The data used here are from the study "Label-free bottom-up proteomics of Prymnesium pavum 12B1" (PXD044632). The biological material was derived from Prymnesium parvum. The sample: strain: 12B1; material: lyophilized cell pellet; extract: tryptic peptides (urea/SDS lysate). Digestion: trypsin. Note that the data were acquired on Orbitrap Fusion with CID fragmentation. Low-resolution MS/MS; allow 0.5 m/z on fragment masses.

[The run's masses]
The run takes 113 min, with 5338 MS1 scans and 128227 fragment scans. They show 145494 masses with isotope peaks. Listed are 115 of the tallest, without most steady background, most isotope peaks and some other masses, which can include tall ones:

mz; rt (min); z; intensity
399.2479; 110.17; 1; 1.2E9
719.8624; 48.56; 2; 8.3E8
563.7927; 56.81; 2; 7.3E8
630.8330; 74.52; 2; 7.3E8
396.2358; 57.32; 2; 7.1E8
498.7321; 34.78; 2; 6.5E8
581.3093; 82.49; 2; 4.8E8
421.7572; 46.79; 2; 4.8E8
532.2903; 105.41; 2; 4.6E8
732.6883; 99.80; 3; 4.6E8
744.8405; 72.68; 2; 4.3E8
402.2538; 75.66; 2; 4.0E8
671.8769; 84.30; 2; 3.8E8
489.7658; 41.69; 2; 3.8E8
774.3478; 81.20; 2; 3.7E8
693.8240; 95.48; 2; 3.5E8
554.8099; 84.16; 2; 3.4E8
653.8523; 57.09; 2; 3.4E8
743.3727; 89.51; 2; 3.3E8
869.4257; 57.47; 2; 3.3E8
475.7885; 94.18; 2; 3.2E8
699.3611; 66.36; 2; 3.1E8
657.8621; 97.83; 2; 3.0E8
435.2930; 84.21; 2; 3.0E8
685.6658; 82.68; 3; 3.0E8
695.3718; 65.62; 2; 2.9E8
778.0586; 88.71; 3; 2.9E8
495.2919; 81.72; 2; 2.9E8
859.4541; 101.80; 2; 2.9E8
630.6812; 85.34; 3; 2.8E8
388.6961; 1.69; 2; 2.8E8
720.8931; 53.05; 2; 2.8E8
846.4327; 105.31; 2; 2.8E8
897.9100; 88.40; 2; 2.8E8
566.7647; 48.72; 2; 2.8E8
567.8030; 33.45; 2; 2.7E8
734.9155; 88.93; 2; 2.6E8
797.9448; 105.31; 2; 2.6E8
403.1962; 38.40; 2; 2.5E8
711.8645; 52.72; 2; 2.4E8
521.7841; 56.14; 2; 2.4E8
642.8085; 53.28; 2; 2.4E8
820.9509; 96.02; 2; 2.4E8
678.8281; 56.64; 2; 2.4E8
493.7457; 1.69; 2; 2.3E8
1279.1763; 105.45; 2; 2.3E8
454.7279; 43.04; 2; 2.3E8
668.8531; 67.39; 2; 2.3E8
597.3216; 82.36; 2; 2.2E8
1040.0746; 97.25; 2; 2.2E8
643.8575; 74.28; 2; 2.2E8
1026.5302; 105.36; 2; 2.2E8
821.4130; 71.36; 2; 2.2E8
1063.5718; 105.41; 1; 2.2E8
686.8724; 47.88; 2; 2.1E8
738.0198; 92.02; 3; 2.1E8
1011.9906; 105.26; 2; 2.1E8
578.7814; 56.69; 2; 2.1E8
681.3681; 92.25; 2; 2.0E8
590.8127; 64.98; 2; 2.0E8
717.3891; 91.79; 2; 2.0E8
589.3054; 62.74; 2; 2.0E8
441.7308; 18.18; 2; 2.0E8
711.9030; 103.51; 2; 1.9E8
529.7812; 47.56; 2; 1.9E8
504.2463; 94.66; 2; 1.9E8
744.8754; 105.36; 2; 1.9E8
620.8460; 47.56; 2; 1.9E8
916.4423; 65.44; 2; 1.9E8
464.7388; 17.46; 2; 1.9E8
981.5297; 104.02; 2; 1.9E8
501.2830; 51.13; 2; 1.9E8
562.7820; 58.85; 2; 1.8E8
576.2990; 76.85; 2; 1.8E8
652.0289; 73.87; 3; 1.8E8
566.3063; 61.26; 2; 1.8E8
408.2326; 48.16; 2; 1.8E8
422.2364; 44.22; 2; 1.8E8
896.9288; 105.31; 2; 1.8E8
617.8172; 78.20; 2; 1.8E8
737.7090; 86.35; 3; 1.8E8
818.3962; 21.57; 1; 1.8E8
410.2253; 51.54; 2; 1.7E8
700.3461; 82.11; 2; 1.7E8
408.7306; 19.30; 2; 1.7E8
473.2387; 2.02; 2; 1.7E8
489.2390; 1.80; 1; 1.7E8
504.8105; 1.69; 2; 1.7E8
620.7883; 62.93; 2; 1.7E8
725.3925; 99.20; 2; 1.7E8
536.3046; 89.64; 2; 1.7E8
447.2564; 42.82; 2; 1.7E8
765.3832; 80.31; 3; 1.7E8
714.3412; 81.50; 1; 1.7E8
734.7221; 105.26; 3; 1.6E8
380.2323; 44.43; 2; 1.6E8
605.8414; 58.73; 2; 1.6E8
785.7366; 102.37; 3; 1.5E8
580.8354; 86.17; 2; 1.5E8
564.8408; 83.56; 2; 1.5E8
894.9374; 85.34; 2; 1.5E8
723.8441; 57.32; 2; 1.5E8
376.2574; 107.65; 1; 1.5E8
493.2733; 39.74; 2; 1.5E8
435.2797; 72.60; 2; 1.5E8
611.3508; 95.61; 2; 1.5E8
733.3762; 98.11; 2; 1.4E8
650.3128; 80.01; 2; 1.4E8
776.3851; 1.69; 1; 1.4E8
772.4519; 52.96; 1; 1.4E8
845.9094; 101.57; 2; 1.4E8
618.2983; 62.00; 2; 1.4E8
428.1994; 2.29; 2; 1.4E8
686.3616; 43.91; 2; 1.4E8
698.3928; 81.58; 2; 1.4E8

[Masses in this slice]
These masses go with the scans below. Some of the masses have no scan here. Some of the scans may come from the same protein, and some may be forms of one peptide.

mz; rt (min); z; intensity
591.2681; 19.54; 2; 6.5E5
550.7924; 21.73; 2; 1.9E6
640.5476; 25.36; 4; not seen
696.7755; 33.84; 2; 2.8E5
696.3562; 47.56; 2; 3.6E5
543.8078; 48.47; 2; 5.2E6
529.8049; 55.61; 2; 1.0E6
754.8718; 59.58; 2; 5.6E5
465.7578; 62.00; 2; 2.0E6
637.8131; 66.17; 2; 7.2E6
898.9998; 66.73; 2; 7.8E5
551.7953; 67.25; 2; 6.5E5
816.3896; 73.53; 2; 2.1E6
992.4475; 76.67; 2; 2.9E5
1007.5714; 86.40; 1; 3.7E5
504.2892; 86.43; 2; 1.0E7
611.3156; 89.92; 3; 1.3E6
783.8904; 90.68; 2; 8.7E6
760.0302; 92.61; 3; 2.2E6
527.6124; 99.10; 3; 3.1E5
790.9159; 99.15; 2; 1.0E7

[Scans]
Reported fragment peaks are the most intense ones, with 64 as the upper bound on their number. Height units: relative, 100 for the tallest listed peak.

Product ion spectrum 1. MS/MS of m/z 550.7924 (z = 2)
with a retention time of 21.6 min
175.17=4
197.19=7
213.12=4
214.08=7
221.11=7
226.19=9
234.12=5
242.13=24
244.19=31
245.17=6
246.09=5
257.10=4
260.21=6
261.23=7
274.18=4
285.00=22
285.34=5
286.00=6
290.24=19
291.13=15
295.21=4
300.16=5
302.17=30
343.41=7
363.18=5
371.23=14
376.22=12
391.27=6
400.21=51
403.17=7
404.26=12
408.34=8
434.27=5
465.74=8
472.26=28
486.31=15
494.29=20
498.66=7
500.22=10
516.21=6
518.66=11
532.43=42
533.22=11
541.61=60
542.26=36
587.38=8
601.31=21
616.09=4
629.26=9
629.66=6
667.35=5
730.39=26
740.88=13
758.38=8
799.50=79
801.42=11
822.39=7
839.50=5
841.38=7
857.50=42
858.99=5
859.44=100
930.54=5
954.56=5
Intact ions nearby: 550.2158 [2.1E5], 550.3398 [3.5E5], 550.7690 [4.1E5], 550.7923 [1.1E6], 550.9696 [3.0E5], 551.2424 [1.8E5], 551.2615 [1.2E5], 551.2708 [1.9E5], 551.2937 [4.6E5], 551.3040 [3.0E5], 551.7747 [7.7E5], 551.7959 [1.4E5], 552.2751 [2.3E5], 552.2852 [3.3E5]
What each peak is:
y(2)-H2O	226.19
b(2)	242.13
y(2)	244.19
b(3)	371.23
y(4)	472.26
y(8)++	494.29
b(4)	500.22
precursor-H2O++	541.61
y(5)	601.31
b(5)	629.26
y(6)	730.39
b(6)	758.38
b(7)-H2O	839.50
y(7)-H2O	841.38
b(7)	857.50
y(7)	859.44
b(8)	954.56
Assignment: LKEEEEVPK
Estimated probability: 0.99
From: NmrA-like domain-containing protein (AB1Y20_003022, A0AB34JDD6)

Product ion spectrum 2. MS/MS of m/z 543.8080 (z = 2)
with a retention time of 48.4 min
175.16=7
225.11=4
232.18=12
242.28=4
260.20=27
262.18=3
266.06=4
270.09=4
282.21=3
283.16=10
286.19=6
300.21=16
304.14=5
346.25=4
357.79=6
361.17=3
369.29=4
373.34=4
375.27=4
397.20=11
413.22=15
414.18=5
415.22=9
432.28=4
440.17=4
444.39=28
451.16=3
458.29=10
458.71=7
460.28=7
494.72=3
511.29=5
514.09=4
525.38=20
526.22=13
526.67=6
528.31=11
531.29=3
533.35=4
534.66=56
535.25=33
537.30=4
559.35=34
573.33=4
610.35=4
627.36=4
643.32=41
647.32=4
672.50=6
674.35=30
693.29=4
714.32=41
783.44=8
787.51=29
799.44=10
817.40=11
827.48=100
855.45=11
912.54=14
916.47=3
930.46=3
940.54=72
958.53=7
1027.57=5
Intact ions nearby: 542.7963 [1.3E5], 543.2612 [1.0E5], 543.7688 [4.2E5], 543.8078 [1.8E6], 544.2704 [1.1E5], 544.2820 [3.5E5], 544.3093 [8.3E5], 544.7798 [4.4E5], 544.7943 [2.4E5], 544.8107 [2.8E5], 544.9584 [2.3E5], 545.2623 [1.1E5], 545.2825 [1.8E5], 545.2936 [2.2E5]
What each peak is:
y(2)-H2O	242.28
y(2)	260.20
b(2)	286.19
y(3)	373.34
b(3)-H2O	397.20
b(3)	415.22
y(4)	444.39
precursor-H2O++	534.66
y(5)	573.33
b(5)	643.32
y(6)	672.50
b(6)	714.32
y(7)-H2O	783.44
a(7)	799.44
b(7)	827.48
y(8)-H2O or a(8)	912.54
y(8)	930.46
b(8)	940.54
Assignment: REEVEALLK
Estimated probability: 0.99
From: NmrA-like domain-containing protein (AB1Y20_003022, A0AB34JDD6)

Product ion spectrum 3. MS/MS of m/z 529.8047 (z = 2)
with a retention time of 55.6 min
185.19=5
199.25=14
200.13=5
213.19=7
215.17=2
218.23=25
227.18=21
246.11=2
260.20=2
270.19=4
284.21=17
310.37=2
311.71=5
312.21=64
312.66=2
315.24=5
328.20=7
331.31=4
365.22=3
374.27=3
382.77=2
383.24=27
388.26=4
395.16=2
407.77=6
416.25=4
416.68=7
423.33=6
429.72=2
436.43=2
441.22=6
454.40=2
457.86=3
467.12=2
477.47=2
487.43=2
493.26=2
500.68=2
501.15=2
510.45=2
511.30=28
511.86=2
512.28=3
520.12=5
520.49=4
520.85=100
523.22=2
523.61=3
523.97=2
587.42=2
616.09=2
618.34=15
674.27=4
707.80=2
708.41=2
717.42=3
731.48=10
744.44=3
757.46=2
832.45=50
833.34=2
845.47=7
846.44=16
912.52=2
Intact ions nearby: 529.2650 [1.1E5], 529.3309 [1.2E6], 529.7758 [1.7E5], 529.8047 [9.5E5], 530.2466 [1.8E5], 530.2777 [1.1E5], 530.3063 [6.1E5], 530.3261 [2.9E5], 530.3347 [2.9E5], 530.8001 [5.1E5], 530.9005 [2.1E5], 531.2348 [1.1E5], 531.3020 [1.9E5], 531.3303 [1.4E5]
What each peak is:
a(2)	199.25
y(2)	218.23
b(2)	227.18
y(3)	315.24
b(3)	328.20
y(4)	416.25
b(4)-H2O	423.33
b(4)	441.22
b(5)-NH3	511.30
precursor-H2O++	520.85
y(6)	618.34
y(7)	731.48
b(7)	744.44
y(8)	832.45
y(8) isotope	833.34
b(9)	912.52
Assignment: LLTISDTPAK
Estimated probability: 0.99
From: CHORD domain-containing protein (AB1Y20_005376, A0AB34J6B5)

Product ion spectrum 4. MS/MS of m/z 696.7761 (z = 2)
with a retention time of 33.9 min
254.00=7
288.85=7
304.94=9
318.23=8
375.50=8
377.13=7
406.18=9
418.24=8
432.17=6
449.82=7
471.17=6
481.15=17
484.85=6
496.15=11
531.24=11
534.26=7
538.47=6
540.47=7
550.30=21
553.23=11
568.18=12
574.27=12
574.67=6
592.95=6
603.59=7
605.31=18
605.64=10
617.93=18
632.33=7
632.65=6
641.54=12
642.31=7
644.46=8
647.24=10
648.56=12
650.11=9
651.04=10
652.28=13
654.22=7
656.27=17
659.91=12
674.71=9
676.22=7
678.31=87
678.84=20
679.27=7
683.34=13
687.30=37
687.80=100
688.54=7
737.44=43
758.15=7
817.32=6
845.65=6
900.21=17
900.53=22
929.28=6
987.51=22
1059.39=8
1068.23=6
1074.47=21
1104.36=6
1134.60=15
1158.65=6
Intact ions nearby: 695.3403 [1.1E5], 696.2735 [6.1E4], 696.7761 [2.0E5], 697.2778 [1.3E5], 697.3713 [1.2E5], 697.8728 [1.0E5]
What each peak is:
y(3)	375.50
b(4)	406.18
y(10)++	617.93
b(6)	656.27
precursor-H2O++	687.80
y(6)	737.44
y(7)	900.53
y(8)	987.51
y(9)	1074.47
Assignment: ASC[Carbamidomethyl]SSYC[Carbamidomethyl]DSSLR
Estimated probability: 0.99
From: Uncharacterized protein (AB1Y20_018447, A0AB34JS01)

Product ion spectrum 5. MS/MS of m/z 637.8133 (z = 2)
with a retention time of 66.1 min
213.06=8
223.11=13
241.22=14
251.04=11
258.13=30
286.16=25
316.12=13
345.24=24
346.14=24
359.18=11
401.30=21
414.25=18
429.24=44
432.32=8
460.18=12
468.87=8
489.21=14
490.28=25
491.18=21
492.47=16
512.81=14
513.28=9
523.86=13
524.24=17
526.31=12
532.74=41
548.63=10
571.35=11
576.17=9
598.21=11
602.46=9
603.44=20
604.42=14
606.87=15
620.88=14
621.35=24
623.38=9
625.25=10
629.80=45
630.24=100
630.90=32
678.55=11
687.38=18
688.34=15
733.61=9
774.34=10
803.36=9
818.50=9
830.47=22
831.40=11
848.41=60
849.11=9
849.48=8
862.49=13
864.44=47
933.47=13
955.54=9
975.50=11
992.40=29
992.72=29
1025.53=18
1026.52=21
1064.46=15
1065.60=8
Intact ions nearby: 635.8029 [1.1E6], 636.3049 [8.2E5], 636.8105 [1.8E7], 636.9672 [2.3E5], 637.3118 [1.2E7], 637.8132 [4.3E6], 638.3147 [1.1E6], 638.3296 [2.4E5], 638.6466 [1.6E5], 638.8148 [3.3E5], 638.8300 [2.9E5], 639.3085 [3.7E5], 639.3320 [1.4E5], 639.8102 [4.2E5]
What each peak is: none made
Assignment: unassigned

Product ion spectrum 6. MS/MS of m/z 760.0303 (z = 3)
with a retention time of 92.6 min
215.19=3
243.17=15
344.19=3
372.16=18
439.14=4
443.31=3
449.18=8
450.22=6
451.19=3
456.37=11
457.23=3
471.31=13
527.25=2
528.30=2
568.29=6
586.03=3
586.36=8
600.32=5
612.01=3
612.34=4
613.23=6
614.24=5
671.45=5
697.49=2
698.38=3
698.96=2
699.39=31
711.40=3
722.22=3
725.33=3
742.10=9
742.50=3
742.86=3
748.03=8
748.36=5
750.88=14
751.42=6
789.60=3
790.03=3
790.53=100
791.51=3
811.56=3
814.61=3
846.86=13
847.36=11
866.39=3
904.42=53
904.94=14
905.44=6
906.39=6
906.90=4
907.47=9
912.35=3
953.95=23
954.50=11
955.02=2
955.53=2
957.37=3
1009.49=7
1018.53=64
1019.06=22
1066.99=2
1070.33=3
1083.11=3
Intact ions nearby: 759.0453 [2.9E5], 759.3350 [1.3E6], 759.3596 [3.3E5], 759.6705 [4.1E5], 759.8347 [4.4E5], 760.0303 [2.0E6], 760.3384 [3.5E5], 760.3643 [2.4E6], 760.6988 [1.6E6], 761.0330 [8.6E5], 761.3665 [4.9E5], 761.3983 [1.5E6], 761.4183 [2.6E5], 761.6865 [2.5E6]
What each peak is:
a(2)	215.19
b(2)	243.17
a(3)	344.19
b(3)	372.16
a(4)	443.31
b(4)	471.31
b(5)-H2O	568.29
b(5)	586.36
b(6)	699.39
y(12)++	742.10
y(13)++	790.53
y(14)++	846.86
y(15)++	904.42
y(16)++	953.95
y(17)++	1018.53
y(18)++	1083.11
Assignment: LEEVDIPTC[Carbamidomethyl]EEVAKEDVFR
Estimated probability: 0.90
From: NmrA-like domain-containing protein (AB1Y20_003022, A0AB34JDD6)

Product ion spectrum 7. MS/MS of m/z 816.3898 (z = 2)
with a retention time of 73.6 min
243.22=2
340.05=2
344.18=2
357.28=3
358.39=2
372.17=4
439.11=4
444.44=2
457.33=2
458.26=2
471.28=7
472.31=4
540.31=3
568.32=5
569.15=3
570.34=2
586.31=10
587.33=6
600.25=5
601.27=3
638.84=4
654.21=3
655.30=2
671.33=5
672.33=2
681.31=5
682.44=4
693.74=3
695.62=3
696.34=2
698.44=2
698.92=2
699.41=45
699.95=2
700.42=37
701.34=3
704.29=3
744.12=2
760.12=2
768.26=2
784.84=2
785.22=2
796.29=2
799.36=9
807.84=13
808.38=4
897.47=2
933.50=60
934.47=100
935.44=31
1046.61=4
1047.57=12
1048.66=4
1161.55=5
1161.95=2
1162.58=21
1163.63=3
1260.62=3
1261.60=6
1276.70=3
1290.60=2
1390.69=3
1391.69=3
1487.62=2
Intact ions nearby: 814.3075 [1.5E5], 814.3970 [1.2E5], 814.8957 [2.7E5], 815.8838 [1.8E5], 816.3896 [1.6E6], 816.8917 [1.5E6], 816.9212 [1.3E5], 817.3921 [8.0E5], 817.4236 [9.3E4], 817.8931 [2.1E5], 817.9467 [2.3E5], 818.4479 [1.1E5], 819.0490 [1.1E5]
Relative to scan 6, this peptide measures about 646.30 Da lighter. Shared peaks include that scan's b(2), b(3), b(4), b(5) and b(6).
What each peak is:
b(2)	243.22
a(3)	344.18
b(3)	372.17
y(8)-H2O++	458.26
b(4)	471.28
b(5)-H2O	568.32
b(5)	586.31
a(6)	671.33
b(6)-H2O	681.31
b(6)	699.41
b(7)	796.29
b(8)	897.47
y(8)	933.50
y(9)	1046.61
y(10)	1161.55
y(11)	1260.62
Assignment: LEEVDIPTC[Carbamidomethyl]EEVAK
Estimated probability: 0.99
From: NmrA-like domain-containing protein (AB1Y20_003022, A0AB34JDD6)

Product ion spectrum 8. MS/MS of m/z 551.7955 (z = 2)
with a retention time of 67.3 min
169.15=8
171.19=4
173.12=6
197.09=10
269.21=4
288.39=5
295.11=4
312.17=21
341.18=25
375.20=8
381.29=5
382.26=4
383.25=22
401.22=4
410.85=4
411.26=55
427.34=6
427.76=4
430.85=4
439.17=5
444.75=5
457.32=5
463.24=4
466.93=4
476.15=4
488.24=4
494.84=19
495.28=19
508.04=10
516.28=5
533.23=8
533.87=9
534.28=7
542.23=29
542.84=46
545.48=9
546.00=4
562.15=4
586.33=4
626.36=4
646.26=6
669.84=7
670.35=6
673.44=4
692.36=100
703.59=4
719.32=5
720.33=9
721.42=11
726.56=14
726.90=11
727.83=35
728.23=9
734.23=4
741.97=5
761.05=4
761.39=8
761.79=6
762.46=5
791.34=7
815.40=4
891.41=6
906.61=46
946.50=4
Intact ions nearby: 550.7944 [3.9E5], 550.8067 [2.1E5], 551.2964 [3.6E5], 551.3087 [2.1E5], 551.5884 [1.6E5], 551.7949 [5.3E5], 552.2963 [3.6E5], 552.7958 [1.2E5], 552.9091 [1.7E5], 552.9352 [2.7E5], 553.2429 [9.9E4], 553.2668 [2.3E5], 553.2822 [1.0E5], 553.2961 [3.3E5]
What each peak is:
a(2)	169.15
b(2)	197.09
b(3)	312.17
y(3)	375.20
a(4)	383.25
b(4)	411.26
precursor-H2O++	542.84
y(6)	692.36
b(7)	728.23
y(7)	791.34
b(8)	815.40
y(8)	906.61
Assignment: PVDVPGYSLR
Estimated probability: 0.99
From: Bromo domain-containing protein (AB1Y20_012821, A0AB34IMK1)

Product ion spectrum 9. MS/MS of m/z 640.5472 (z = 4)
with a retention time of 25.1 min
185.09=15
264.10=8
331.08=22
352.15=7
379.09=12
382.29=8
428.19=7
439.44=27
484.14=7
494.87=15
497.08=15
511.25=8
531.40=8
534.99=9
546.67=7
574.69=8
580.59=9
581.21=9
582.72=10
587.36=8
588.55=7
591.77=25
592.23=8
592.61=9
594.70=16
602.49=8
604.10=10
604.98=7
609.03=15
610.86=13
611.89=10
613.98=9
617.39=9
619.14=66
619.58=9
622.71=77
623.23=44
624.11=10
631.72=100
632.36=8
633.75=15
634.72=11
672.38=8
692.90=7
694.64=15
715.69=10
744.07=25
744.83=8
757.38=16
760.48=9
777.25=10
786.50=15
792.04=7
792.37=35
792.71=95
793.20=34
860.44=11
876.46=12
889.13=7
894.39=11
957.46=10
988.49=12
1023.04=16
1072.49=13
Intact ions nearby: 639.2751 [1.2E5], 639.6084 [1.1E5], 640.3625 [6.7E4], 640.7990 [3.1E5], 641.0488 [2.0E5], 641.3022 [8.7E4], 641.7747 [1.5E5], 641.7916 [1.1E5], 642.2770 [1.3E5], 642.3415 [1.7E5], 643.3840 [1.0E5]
What each peak is:
b(2)	185.09
b(3)-H2O	264.10
y(3)	331.08
y(4)-H2O	428.19
y(13)+++	439.44
b(5)	484.14
y(10)++	494.87
b(6)-H2O	581.21
b(12)-H2O++ or y(12)-H2O++	613.98
b(12)++ or y(12)++	622.71
y(20)+++	692.90
b(15)++	786.50
y(23)+++	792.71
b(9)	957.46
y(10)	988.49
b(10)	1072.49
Assignment: SPPSDDDKDDGDAKKPPGPPPDSPK
Estimated probability: 0.90
From: NmrA-like domain-containing protein (AB1Y20_003022, A0AB34JDD6)

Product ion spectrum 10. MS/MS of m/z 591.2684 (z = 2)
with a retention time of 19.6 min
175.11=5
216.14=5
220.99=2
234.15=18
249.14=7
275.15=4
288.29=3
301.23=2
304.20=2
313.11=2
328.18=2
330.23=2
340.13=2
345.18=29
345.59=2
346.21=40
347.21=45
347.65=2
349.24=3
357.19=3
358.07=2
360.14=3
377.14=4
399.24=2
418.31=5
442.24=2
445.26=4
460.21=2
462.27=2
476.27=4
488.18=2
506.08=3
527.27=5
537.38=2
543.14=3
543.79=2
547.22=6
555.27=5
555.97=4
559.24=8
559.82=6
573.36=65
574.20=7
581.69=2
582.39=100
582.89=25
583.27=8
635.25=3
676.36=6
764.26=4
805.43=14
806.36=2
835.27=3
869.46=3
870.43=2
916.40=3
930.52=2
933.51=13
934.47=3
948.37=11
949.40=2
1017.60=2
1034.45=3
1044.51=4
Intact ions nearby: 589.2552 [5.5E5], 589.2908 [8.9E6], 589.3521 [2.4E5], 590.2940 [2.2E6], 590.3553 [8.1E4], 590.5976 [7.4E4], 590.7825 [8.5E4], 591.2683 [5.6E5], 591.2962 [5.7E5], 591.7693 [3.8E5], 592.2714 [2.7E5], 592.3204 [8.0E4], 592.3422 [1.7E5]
What each peak is:
y(2)-H2O	216.14
y(2)	234.15
b(2)	249.14
y(3)-NH3	330.23
y(3)	347.21
a(3)	349.24
b(3)-NH3	360.14
b(3)	377.14
y(4)	418.31
b(4)-H2O	488.18
y(5)	547.22
precursor-H2O++	582.39
b(5)	635.25
y(6)	676.36
b(6)	764.26
y(7)	805.43
y(7) isotope	806.36
b(7)	835.27
y(8)-NH3	916.40
y(8)	933.51
y(8) isotope	934.47
b(8)	948.37
b(8) isotope	949.40
y(9)	1034.45
Assignment: M[Oxidation]TQEEEAISK
Estimated probability: 0.99
From: NmrA-like domain-containing protein (AB1Y20_003022, A0AB34JDD6)

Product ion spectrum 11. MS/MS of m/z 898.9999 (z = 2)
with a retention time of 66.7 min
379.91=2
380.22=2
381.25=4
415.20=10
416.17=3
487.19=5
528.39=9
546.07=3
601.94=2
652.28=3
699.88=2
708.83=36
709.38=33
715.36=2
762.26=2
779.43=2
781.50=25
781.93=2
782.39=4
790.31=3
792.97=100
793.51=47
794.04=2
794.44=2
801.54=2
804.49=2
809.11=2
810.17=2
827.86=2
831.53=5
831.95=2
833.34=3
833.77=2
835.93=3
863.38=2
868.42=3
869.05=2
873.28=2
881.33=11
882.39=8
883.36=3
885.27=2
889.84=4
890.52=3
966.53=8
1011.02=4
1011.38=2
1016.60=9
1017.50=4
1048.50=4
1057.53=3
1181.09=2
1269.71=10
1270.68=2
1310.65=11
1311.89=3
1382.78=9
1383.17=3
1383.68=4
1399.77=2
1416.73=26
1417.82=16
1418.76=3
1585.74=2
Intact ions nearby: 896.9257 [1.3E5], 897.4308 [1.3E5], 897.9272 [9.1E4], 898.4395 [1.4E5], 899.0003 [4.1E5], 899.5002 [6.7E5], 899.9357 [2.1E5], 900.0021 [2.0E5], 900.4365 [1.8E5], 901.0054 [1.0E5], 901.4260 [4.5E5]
What each peak is:
b(4)	381.25
y(4)	415.20
y(4) isotope	416.17
y(5)	528.39
y(15)++	708.83
y(8)	781.50
y(17)++	792.97
b(9)	831.53
y(10)	966.53
b(11)	1016.60
b(11) isotope	1017.50
b(14)	1269.71
b(14) isotope	1270.68
b(15)	1382.78
y(15)-NH3	1399.77
y(15)	1416.73
y(15) isotope	1417.82
Assignment: LVPAPPANAGQPGVLPNGK
Estimated probability: 0.90
From: CHORD domain-containing protein (AB1Y20_005376, A0AB34J6B5)

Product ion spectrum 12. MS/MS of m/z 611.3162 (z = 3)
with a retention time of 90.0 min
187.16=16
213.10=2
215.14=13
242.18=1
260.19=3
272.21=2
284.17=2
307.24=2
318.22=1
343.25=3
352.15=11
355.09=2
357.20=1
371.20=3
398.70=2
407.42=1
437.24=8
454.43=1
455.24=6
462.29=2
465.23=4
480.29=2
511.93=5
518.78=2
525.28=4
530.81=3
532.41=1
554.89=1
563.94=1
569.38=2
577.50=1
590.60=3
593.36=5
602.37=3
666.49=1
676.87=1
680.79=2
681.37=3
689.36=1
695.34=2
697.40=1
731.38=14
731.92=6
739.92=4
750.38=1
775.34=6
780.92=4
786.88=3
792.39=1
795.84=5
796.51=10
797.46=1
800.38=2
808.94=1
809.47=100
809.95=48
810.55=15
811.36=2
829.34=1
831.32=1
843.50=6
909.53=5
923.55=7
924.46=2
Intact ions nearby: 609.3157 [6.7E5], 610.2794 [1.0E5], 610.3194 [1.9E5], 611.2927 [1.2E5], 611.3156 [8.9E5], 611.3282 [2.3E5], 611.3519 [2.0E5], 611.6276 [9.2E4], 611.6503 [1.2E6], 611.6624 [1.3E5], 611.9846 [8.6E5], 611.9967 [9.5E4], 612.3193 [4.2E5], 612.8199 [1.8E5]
What each peak is:
y(2)	260.19
b(4)-NH3	437.24
b(8)++	455.24
y(4)	480.29
y(9)++	518.78
b(14)++	786.88
b(7)	796.51
b(7) isotope	797.46
b(15)++	843.50
b(8)	909.53
y(8)	923.55
y(8) isotope	924.46
Assignment: DLKPENVLVDNDGYLK
Estimated probability: 0.90
Runners-up: TIGVTYDVVDSIEGVHK (0.05)
From: cGMP-dependent protein kinase (AB1Y20_008209, A0AB34IWD9)

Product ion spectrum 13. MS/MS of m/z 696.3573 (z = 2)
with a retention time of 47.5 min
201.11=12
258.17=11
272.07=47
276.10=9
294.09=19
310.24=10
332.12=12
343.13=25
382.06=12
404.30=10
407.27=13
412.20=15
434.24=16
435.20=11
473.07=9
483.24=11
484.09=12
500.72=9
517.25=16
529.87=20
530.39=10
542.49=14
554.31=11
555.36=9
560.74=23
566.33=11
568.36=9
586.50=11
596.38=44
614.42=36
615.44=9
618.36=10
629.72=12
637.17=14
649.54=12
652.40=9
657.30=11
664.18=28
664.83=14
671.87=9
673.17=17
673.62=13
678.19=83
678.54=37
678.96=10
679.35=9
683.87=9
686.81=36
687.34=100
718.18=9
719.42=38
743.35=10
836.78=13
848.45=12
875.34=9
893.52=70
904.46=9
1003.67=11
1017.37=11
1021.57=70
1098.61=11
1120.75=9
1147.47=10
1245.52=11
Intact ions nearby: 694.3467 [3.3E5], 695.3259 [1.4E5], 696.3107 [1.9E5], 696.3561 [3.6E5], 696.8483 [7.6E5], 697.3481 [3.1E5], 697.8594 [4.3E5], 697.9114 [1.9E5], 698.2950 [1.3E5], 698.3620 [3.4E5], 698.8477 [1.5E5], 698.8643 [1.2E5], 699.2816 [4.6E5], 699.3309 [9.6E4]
What each peak is:
b(2)	201.11
b(3)	272.07
y(2)-H2O	276.10
y(2)	294.09
a(4)	343.13
y(3)	407.27
y(11)++ or b(6)-H2O	596.38
b(6)	614.42
b(6) isotope	615.44
y(6)	649.54
precursor-H2O++	687.34
b(7)	743.35
y(8)	893.52
y(9)	1021.57
b(11)	1098.61
y(10)	1120.75
b(12)	1245.52
Assignment: AEAVKDEGNALFK
Estimated probability: 0.99
From: Serine/threonine-protein phosphatase T (AB1Y20_021018, A0AB34JIW5)

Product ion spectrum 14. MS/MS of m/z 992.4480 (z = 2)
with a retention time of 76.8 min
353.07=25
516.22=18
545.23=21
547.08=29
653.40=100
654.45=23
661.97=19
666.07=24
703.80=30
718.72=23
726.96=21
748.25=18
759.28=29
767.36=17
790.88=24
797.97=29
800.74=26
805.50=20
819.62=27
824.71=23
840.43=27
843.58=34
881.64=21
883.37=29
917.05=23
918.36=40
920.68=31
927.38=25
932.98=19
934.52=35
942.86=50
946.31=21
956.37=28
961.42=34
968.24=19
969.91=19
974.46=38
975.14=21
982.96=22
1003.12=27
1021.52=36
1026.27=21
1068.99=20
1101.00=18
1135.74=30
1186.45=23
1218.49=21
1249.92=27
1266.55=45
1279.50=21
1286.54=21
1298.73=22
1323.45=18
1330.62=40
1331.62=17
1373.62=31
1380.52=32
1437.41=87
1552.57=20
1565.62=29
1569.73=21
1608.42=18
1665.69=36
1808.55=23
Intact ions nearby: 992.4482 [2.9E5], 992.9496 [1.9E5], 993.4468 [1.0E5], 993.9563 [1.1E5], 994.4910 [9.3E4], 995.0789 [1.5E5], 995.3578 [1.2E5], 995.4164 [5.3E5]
What each peak is:
y(5)	545.23
b(5)	547.08
y(7)	819.62
y(8)	934.52
y(17)++	942.86
b(9)-NH3	946.31
y(9)	1021.52
y(10)	1135.74
y(11)	1266.55
b(12)	1279.50
y(12)	1380.52
y(13)	1437.41
b(14)	1552.57
y(14)	1565.62
b(15)	1665.69
Assignment: VGYVQGNMNSDNC[Carbamidomethyl]LLSGR
Estimated probability: 0.99
From: Selenoprotein O (AB1Y20_000382, A0AB34KAA7)

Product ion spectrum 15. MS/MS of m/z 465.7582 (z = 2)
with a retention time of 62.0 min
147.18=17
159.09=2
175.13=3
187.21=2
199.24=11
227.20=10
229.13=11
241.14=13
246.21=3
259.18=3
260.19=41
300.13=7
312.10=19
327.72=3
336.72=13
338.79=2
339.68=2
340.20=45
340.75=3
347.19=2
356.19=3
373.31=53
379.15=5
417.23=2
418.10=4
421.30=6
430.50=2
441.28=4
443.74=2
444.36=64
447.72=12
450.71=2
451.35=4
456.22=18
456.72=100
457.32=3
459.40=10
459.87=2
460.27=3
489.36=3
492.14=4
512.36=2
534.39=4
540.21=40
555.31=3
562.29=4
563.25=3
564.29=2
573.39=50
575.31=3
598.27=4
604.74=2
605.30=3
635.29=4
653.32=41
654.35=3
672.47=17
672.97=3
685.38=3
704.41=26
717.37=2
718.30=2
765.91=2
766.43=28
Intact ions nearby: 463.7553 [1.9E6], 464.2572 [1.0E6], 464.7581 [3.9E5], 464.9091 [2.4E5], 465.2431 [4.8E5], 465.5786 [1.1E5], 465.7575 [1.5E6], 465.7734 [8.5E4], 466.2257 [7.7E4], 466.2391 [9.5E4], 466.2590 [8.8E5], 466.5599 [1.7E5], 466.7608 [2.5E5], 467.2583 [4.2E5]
Against scan 2, the neutral mass is about 156.10 Da lighter. Recurring here: that scan's y(2), y(3), y(4), y(5) and y(6). Shifted by that mass: scan 2's b(3) to 259.18 (b(2) here).
What each peak is:
y(1)	147.18
b(2)-H2O	241.14
b(2)	259.18
y(2)	260.19
y(6)++	336.72
b(3)-H2O	340.20
y(3)	373.31
y(4)	444.36
precursor-H2O++	456.72
b(5)-H2O	540.21
y(5)-H2O	555.31
y(5)	573.39
b(6)-H2O	653.32
y(6)	672.47
b(7)-H2O	766.43
Assignment: EEVEALLK
Estimated probability: 0.95
From: NmrA-like domain-containing protein (AB1Y20_003022, A0AB34JDD6)

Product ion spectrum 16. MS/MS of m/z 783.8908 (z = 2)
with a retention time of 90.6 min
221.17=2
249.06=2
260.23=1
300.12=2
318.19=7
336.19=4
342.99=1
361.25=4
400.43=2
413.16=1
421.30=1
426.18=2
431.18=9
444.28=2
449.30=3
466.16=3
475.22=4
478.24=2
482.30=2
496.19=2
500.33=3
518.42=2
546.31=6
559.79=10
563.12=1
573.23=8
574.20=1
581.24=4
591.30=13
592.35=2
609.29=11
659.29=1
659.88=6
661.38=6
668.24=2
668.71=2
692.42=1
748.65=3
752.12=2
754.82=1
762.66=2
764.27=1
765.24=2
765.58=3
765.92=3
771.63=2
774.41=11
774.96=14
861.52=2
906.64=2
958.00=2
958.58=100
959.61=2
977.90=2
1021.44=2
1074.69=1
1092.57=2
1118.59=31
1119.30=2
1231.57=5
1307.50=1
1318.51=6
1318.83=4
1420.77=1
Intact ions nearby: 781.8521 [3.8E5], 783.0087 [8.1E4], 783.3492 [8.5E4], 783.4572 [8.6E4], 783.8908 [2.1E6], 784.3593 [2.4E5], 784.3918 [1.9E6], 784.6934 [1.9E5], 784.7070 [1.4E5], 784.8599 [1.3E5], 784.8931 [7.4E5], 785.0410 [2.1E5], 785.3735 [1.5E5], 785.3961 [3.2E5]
What each peak is:
b(2)	249.06
y(2)	260.23
b(3)-H2O	318.19
b(3)	336.19
b(4)-H2O or y(8)++	431.18
b(4)	449.30
y(4)	475.22
y(5)	546.31
y(10)++	559.79
a(5)	581.24
b(5)-H2O	591.30
b(5)-H2O isotope	592.35
b(5)	609.29
y(12)++	659.88
y(6)	661.38
y(7)	774.41
precursor-H2O++	774.96
b(8)	906.64
y(9)	958.58
y(9) isotope	959.61
b(9)	1021.44
b(10)	1092.57
y(10)	1118.59
y(11)	1231.57
y(12)	1318.83
Assignment: TFSLC[Carbamidomethyl]PSLDASQLK
Estimated probability: 0.99
From: NmrA-like domain-containing protein (AB1Y20_003022, A0AB34JDD6)

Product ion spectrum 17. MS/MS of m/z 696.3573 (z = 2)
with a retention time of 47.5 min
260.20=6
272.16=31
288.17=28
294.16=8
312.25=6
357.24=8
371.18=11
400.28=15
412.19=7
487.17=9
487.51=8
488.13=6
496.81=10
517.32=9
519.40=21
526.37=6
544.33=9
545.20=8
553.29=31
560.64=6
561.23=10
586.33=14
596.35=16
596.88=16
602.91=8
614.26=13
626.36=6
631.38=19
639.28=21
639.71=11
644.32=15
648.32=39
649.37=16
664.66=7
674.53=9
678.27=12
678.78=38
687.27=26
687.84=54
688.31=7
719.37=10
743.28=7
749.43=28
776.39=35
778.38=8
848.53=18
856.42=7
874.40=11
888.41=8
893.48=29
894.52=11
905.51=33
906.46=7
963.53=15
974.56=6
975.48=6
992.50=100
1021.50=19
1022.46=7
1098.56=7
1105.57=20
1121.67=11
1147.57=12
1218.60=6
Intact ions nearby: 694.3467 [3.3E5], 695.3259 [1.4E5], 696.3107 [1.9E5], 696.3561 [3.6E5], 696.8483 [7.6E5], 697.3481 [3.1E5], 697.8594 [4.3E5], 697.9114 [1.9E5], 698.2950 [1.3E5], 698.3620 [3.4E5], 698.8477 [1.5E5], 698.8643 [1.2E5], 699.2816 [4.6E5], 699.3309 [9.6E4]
The same precursor as scan 13 and at about the same time. The peaks in common include scan 13's b(3), b(6), b(7), b(11), y(2), y(8) and y(9).
What each peak is:
b(3)	272.16
y(2)	294.16
b(4)	371.18
b(6)-H2O or y(11)++	596.35
b(6)	614.26
precursor-H2O++	687.84
b(7)	743.28
y(7)	778.38
y(8)	893.48
y(8) isotope	894.52
y(9)	1021.50
y(9) isotope	1022.46
b(11)	1098.56
Assignment: AEAVKDEGNALFK
Estimated probability: 0.99
From: Serine/threonine-protein phosphatase T (AB1Y20_021018, A0AB34JIW5)

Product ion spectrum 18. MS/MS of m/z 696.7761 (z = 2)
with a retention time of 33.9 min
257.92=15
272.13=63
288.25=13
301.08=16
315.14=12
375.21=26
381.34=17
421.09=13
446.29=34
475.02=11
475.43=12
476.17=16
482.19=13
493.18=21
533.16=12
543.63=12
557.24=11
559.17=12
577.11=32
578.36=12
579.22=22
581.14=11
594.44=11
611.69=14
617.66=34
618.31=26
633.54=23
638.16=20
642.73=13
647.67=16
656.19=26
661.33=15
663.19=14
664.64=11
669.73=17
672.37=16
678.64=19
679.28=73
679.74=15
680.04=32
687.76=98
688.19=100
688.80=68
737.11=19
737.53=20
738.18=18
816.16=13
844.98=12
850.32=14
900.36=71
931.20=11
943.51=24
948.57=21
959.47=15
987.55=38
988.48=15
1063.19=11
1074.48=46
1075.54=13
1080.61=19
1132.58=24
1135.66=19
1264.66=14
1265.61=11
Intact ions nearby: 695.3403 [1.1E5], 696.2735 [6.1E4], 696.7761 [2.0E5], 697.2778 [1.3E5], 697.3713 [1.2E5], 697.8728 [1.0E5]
The same precursor as scan 4 and at about the same time. Recurring here: that scan's b(6), y(3), y(7), y(8), y(9) and y(10)++.
What each peak is:
y(2)	288.25
b(3)-H2O	301.08
y(3)	375.21
b(5)	493.18
y(5)	577.11
y(10)++	617.66
b(6)-H2O	638.16
b(6)	656.19
y(11)++	661.33
precursor-H2O++	688.19
b(7)	816.16
y(7)	900.36
b(8)	931.20
y(8)	987.55
y(8) isotope	988.48
y(9)	1074.48
y(9) isotope	1075.54
Assignment: ASC[Carbamidomethyl]SSYC[Carbamidomethyl]DSSLR
Estimated probability: 0.99
From: Uncharacterized protein (AB1Y20_018447, A0AB34JS01)

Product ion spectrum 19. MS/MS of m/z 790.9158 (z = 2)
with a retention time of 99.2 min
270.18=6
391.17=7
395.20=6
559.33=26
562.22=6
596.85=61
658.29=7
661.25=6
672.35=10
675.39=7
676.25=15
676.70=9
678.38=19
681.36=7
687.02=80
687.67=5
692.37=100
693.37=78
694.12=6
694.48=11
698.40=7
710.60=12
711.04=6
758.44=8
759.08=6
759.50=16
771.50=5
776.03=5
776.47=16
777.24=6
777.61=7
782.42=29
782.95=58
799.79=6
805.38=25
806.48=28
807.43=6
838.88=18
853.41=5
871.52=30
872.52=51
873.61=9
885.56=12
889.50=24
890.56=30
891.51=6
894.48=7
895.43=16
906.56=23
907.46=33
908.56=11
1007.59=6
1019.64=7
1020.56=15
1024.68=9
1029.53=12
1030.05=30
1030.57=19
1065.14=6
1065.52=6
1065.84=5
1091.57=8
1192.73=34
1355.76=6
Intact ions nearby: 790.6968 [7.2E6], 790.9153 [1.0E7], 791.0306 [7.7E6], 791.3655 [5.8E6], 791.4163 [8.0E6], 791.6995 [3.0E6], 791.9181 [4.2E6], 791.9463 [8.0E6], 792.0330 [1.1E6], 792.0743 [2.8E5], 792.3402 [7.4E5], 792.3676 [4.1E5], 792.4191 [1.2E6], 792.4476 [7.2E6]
What each peak is:
y(3)	395.20
b(5)	562.22
b(6)	675.39
y(6)	692.37
b(7)-H2O	758.44
b(7)	776.47
y(7)	805.38
b(8)-H2O	871.52
b(8)	889.50
y(8)	906.56
y(9)	1019.64
Assignment: FITEALTLPEAYGR
Estimated probability: 0.90
From: NmrA-like domain-containing protein (AB1Y20_003022, A0AB34JDD6)

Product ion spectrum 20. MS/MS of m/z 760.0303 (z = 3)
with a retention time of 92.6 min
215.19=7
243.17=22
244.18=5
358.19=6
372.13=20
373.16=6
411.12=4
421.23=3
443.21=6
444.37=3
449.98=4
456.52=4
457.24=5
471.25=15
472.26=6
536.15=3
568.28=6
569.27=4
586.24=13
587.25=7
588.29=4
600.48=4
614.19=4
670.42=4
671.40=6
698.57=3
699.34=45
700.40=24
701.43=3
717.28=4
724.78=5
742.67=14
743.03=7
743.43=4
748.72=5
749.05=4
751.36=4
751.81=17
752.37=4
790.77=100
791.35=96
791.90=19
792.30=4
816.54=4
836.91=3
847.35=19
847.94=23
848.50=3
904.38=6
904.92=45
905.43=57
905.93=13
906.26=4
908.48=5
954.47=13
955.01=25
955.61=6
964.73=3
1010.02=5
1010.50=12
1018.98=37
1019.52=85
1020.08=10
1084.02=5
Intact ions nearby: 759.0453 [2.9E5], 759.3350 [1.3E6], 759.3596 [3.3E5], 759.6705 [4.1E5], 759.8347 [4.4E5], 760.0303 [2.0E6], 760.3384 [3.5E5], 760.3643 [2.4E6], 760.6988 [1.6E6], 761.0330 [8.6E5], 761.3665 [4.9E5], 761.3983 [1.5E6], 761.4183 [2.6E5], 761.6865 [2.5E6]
Same precursor as scan 6 and at about the same time. Recurring here: scan 6's b(2), b(3), b(4), b(5), b(6), y(13)++, y(15)++ and y(17)++.
What each peak is:
a(2)	215.19
b(2)	243.17
b(3)	372.13
b(3) isotope	373.16
y(3)	421.23
a(4)	443.21
b(4)	471.25
b(4) isotope	472.26
b(5)-H2O	568.28
b(5)	586.24
b(6)	699.34
b(6) isotope	700.40
y(13)++	790.77
y(14)++ or y(7)-NH3	847.35
y(15)++	904.92
y(17)++	1018.98
Assignment: LEEVDIPTC[Carbamidomethyl]EEVAKEDVFR
Estimated probability: 0.90
From: NmrA-like domain-containing protein (AB1Y20_003022, A0AB34JDD6)

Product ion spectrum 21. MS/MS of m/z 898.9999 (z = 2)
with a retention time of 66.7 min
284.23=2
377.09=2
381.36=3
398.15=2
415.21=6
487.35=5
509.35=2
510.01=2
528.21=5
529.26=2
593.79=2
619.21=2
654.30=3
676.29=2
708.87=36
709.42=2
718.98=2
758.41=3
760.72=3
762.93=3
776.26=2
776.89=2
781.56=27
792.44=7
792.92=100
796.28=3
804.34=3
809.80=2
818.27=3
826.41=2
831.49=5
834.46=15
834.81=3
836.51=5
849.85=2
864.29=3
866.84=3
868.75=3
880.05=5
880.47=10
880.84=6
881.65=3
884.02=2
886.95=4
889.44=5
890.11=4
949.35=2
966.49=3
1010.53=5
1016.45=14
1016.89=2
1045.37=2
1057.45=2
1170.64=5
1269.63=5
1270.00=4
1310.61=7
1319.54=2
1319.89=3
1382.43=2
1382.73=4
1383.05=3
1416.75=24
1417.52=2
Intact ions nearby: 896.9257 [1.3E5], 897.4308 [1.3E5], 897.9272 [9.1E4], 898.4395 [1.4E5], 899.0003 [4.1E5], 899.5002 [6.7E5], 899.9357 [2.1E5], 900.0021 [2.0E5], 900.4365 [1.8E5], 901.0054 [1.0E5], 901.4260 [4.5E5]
Same precursor as scan 11 and at about the same time. Shared peaks include that scan's b(15), y(4), y(5), y(8), y(10), y(15), y(15)++ and y(17)++.
What each peak is:
b(4)	381.36
y(4)-NH3	398.15
y(4)	415.21
y(5)	528.21
y(5) isotope	529.26
y(15)++	708.87
y(8)	781.56
y(17)++	792.92
b(9)	831.49
precursor-H2O++	890.11
y(10)	966.49
b(11)	1016.45
b(13)	1170.64
b(14)	1269.63
b(15)	1382.73
y(15)	1416.75
Assignment: LVPAPPANAGQPGVLPNGK
Estimated probability: 0.99
From: CHORD domain-containing protein (AB1Y20_005376, A0AB34J6B5)

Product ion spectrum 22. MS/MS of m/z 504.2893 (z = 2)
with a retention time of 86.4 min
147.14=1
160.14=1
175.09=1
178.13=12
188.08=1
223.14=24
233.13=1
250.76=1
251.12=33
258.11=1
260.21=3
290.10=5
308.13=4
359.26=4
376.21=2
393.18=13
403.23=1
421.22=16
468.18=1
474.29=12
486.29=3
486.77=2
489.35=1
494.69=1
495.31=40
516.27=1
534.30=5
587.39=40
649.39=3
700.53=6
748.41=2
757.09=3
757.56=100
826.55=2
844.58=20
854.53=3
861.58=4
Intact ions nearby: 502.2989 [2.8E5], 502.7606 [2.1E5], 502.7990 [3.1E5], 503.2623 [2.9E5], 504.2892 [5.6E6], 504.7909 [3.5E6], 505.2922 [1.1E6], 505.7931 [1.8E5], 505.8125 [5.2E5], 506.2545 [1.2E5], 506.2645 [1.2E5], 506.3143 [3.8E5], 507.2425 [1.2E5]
What each peak is:
y(1)	147.14
a(2)	223.14
b(2)-H2O	233.13
b(2)	251.12
y(2)	260.21
b(3)-H2O	290.10
b(3)	308.13
y(3)	359.26
a(4)	393.18
b(4)-H2O	403.23
b(4)	421.22
y(4)	474.29
precursor-H2O++	495.31
b(5)-H2O	516.27
b(5)	534.30
y(5)	587.39
b(6)	649.39
y(6)	700.53
b(7)	748.41
y(7)	757.56
y(8)-H2O	826.55
y(8)	844.58
b(8)	861.58
Assignment: YSGLIDVLK
Estimated probability: 0.99
From: NmrA-like domain-containing protein (AB1Y20_003022, A0AB34JDD6)

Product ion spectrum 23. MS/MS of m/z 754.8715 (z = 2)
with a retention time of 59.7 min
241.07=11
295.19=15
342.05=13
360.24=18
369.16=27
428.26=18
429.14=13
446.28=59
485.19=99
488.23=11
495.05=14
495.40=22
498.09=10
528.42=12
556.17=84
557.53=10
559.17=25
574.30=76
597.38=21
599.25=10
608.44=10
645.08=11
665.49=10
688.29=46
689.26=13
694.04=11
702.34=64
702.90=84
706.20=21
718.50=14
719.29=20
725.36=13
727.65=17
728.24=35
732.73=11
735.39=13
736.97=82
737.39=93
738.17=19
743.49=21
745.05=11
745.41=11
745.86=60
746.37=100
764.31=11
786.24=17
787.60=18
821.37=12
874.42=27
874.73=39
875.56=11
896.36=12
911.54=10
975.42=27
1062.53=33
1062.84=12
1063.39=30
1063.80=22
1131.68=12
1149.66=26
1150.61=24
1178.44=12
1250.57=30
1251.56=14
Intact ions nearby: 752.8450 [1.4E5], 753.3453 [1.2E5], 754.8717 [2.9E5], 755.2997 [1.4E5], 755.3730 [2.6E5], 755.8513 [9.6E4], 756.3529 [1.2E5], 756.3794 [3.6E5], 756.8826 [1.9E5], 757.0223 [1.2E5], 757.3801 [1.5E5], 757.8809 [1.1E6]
What each peak is:
b(3)-H2O	241.07
b(4)-H2O	342.05
y(4)	446.28
y(9)++	488.23
y(5)	559.17
y(6)	688.29
y(6) isotope	689.26
precursor-H2O++	745.86
b(9)	821.37
y(8)	874.42
y(9)	975.42
y(10)	1062.53
y(11)	1149.66
b(12)	1178.44
y(12)	1250.57
y(12) isotope	1251.56
Assignment: NGSTSSTSVELDLAK
Estimated probability: 0.99
From: Bromo domain-containing protein (AB1Y20_012821, A0AB34IMK1)

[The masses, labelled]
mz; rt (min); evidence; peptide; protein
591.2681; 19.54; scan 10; M[Oxidation]TQEEEAISK; NmrA-like domain-containing protein (A0AB34JDD6)
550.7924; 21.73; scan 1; LKEEEEVPK; NmrA-like domain-containing protein (A0AB34JDD6)
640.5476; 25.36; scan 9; SPPSDDDKDDGDAKKPPGPPPDSPK; NmrA-like domain-containing protein (A0AB34JDD6)
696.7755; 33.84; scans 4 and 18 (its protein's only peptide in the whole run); ASC[Carbamidomethyl]SSYC[Carbamidomethyl]DSSLR; Uncharacterized protein (A0AB34JS01) (rests on one peptide)
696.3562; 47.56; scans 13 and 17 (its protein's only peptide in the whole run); AEAVKDEGNALFK; Serine/threonine-protein phosphatase T (A0AB34JIW5) (rests on one peptide)
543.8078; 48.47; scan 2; REEVEALLK; NmrA-like domain-containing protein (A0AB34JDD6)
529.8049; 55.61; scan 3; LLTISDTPAK; CHORD domain-containing protein (A0AB34J6B5)
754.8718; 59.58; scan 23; NGSTSSTSVELDLAK; Bromo domain-containing protein (A0AB34IMK1)
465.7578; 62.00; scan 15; EEVEALLK; NmrA-like domain-containing protein (A0AB34JDD6)
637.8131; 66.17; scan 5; no label; -
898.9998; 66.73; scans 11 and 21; LVPAPPANAGQPGVLPNGK; CHORD domain-containing protein (A0AB34J6B5)
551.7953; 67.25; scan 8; PVDVPGYSLR; Bromo domain-containing protein (A0AB34IMK1)
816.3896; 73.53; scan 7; LEEVDIPTC[Carbamidomethyl]EEVAK; NmrA-like domain-containing protein (A0AB34JDD6)
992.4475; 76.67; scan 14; VGYVQGNMNSDNC[Carbamidomethyl]LLSGR; Selenoprotein O (A0AB34KAA7)
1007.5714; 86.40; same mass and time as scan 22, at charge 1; YSGLIDVLK; NmrA-like domain-containing protein (A0AB34JDD6)
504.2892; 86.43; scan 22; YSGLIDVLK; NmrA-like domain-containing protein (A0AB34JDD6)
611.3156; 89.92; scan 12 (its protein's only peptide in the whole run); DLKPENVLVDNDGYLK; cGMP-dependent protein kinase (A0AB34IWD9) (rests on one peptide)
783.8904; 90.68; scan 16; TFSLC[Carbamidomethyl]PSLDASQLK; NmrA-like domain-containing protein (A0AB34JDD6)
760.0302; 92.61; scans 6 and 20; LEEVDIPTC[Carbamidomethyl]EEVAKEDVFR; NmrA-like domain-containing protein (A0AB34JDD6)
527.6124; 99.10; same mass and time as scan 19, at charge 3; FITEALTLPEAYGR; NmrA-like domain-containing protein (A0AB34JDD6)
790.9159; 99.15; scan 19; FITEALTLPEAYGR; NmrA-like domain-containing protein (A0AB34JDD6)

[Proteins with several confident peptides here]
- Scans 1, 2, 6, 7, 9, 10, 15, 16, 19, 20 and 22: 10 peptides of NmrA-like domain-containing protein (AB1Y20_003022, A0AB34JDD6). These scans cover residues 119-127, 215-261, 271-279, 286-304 and 353-377 of its 390 residues.
- Scans 3, 11 and 21: 2 peptides of CHORD domain-containing protein (AB1Y20_005376, A0AB34J6B5). These scans cover residues 74-83 and 93-111 of its 303 residues.
- Scans 8 and 23: 2 peptides of Bromo domain-containing protein (AB1Y20_012821, A0AB34IMK1). These scans cover residues 236-245 and 382-396 of its 586 residues.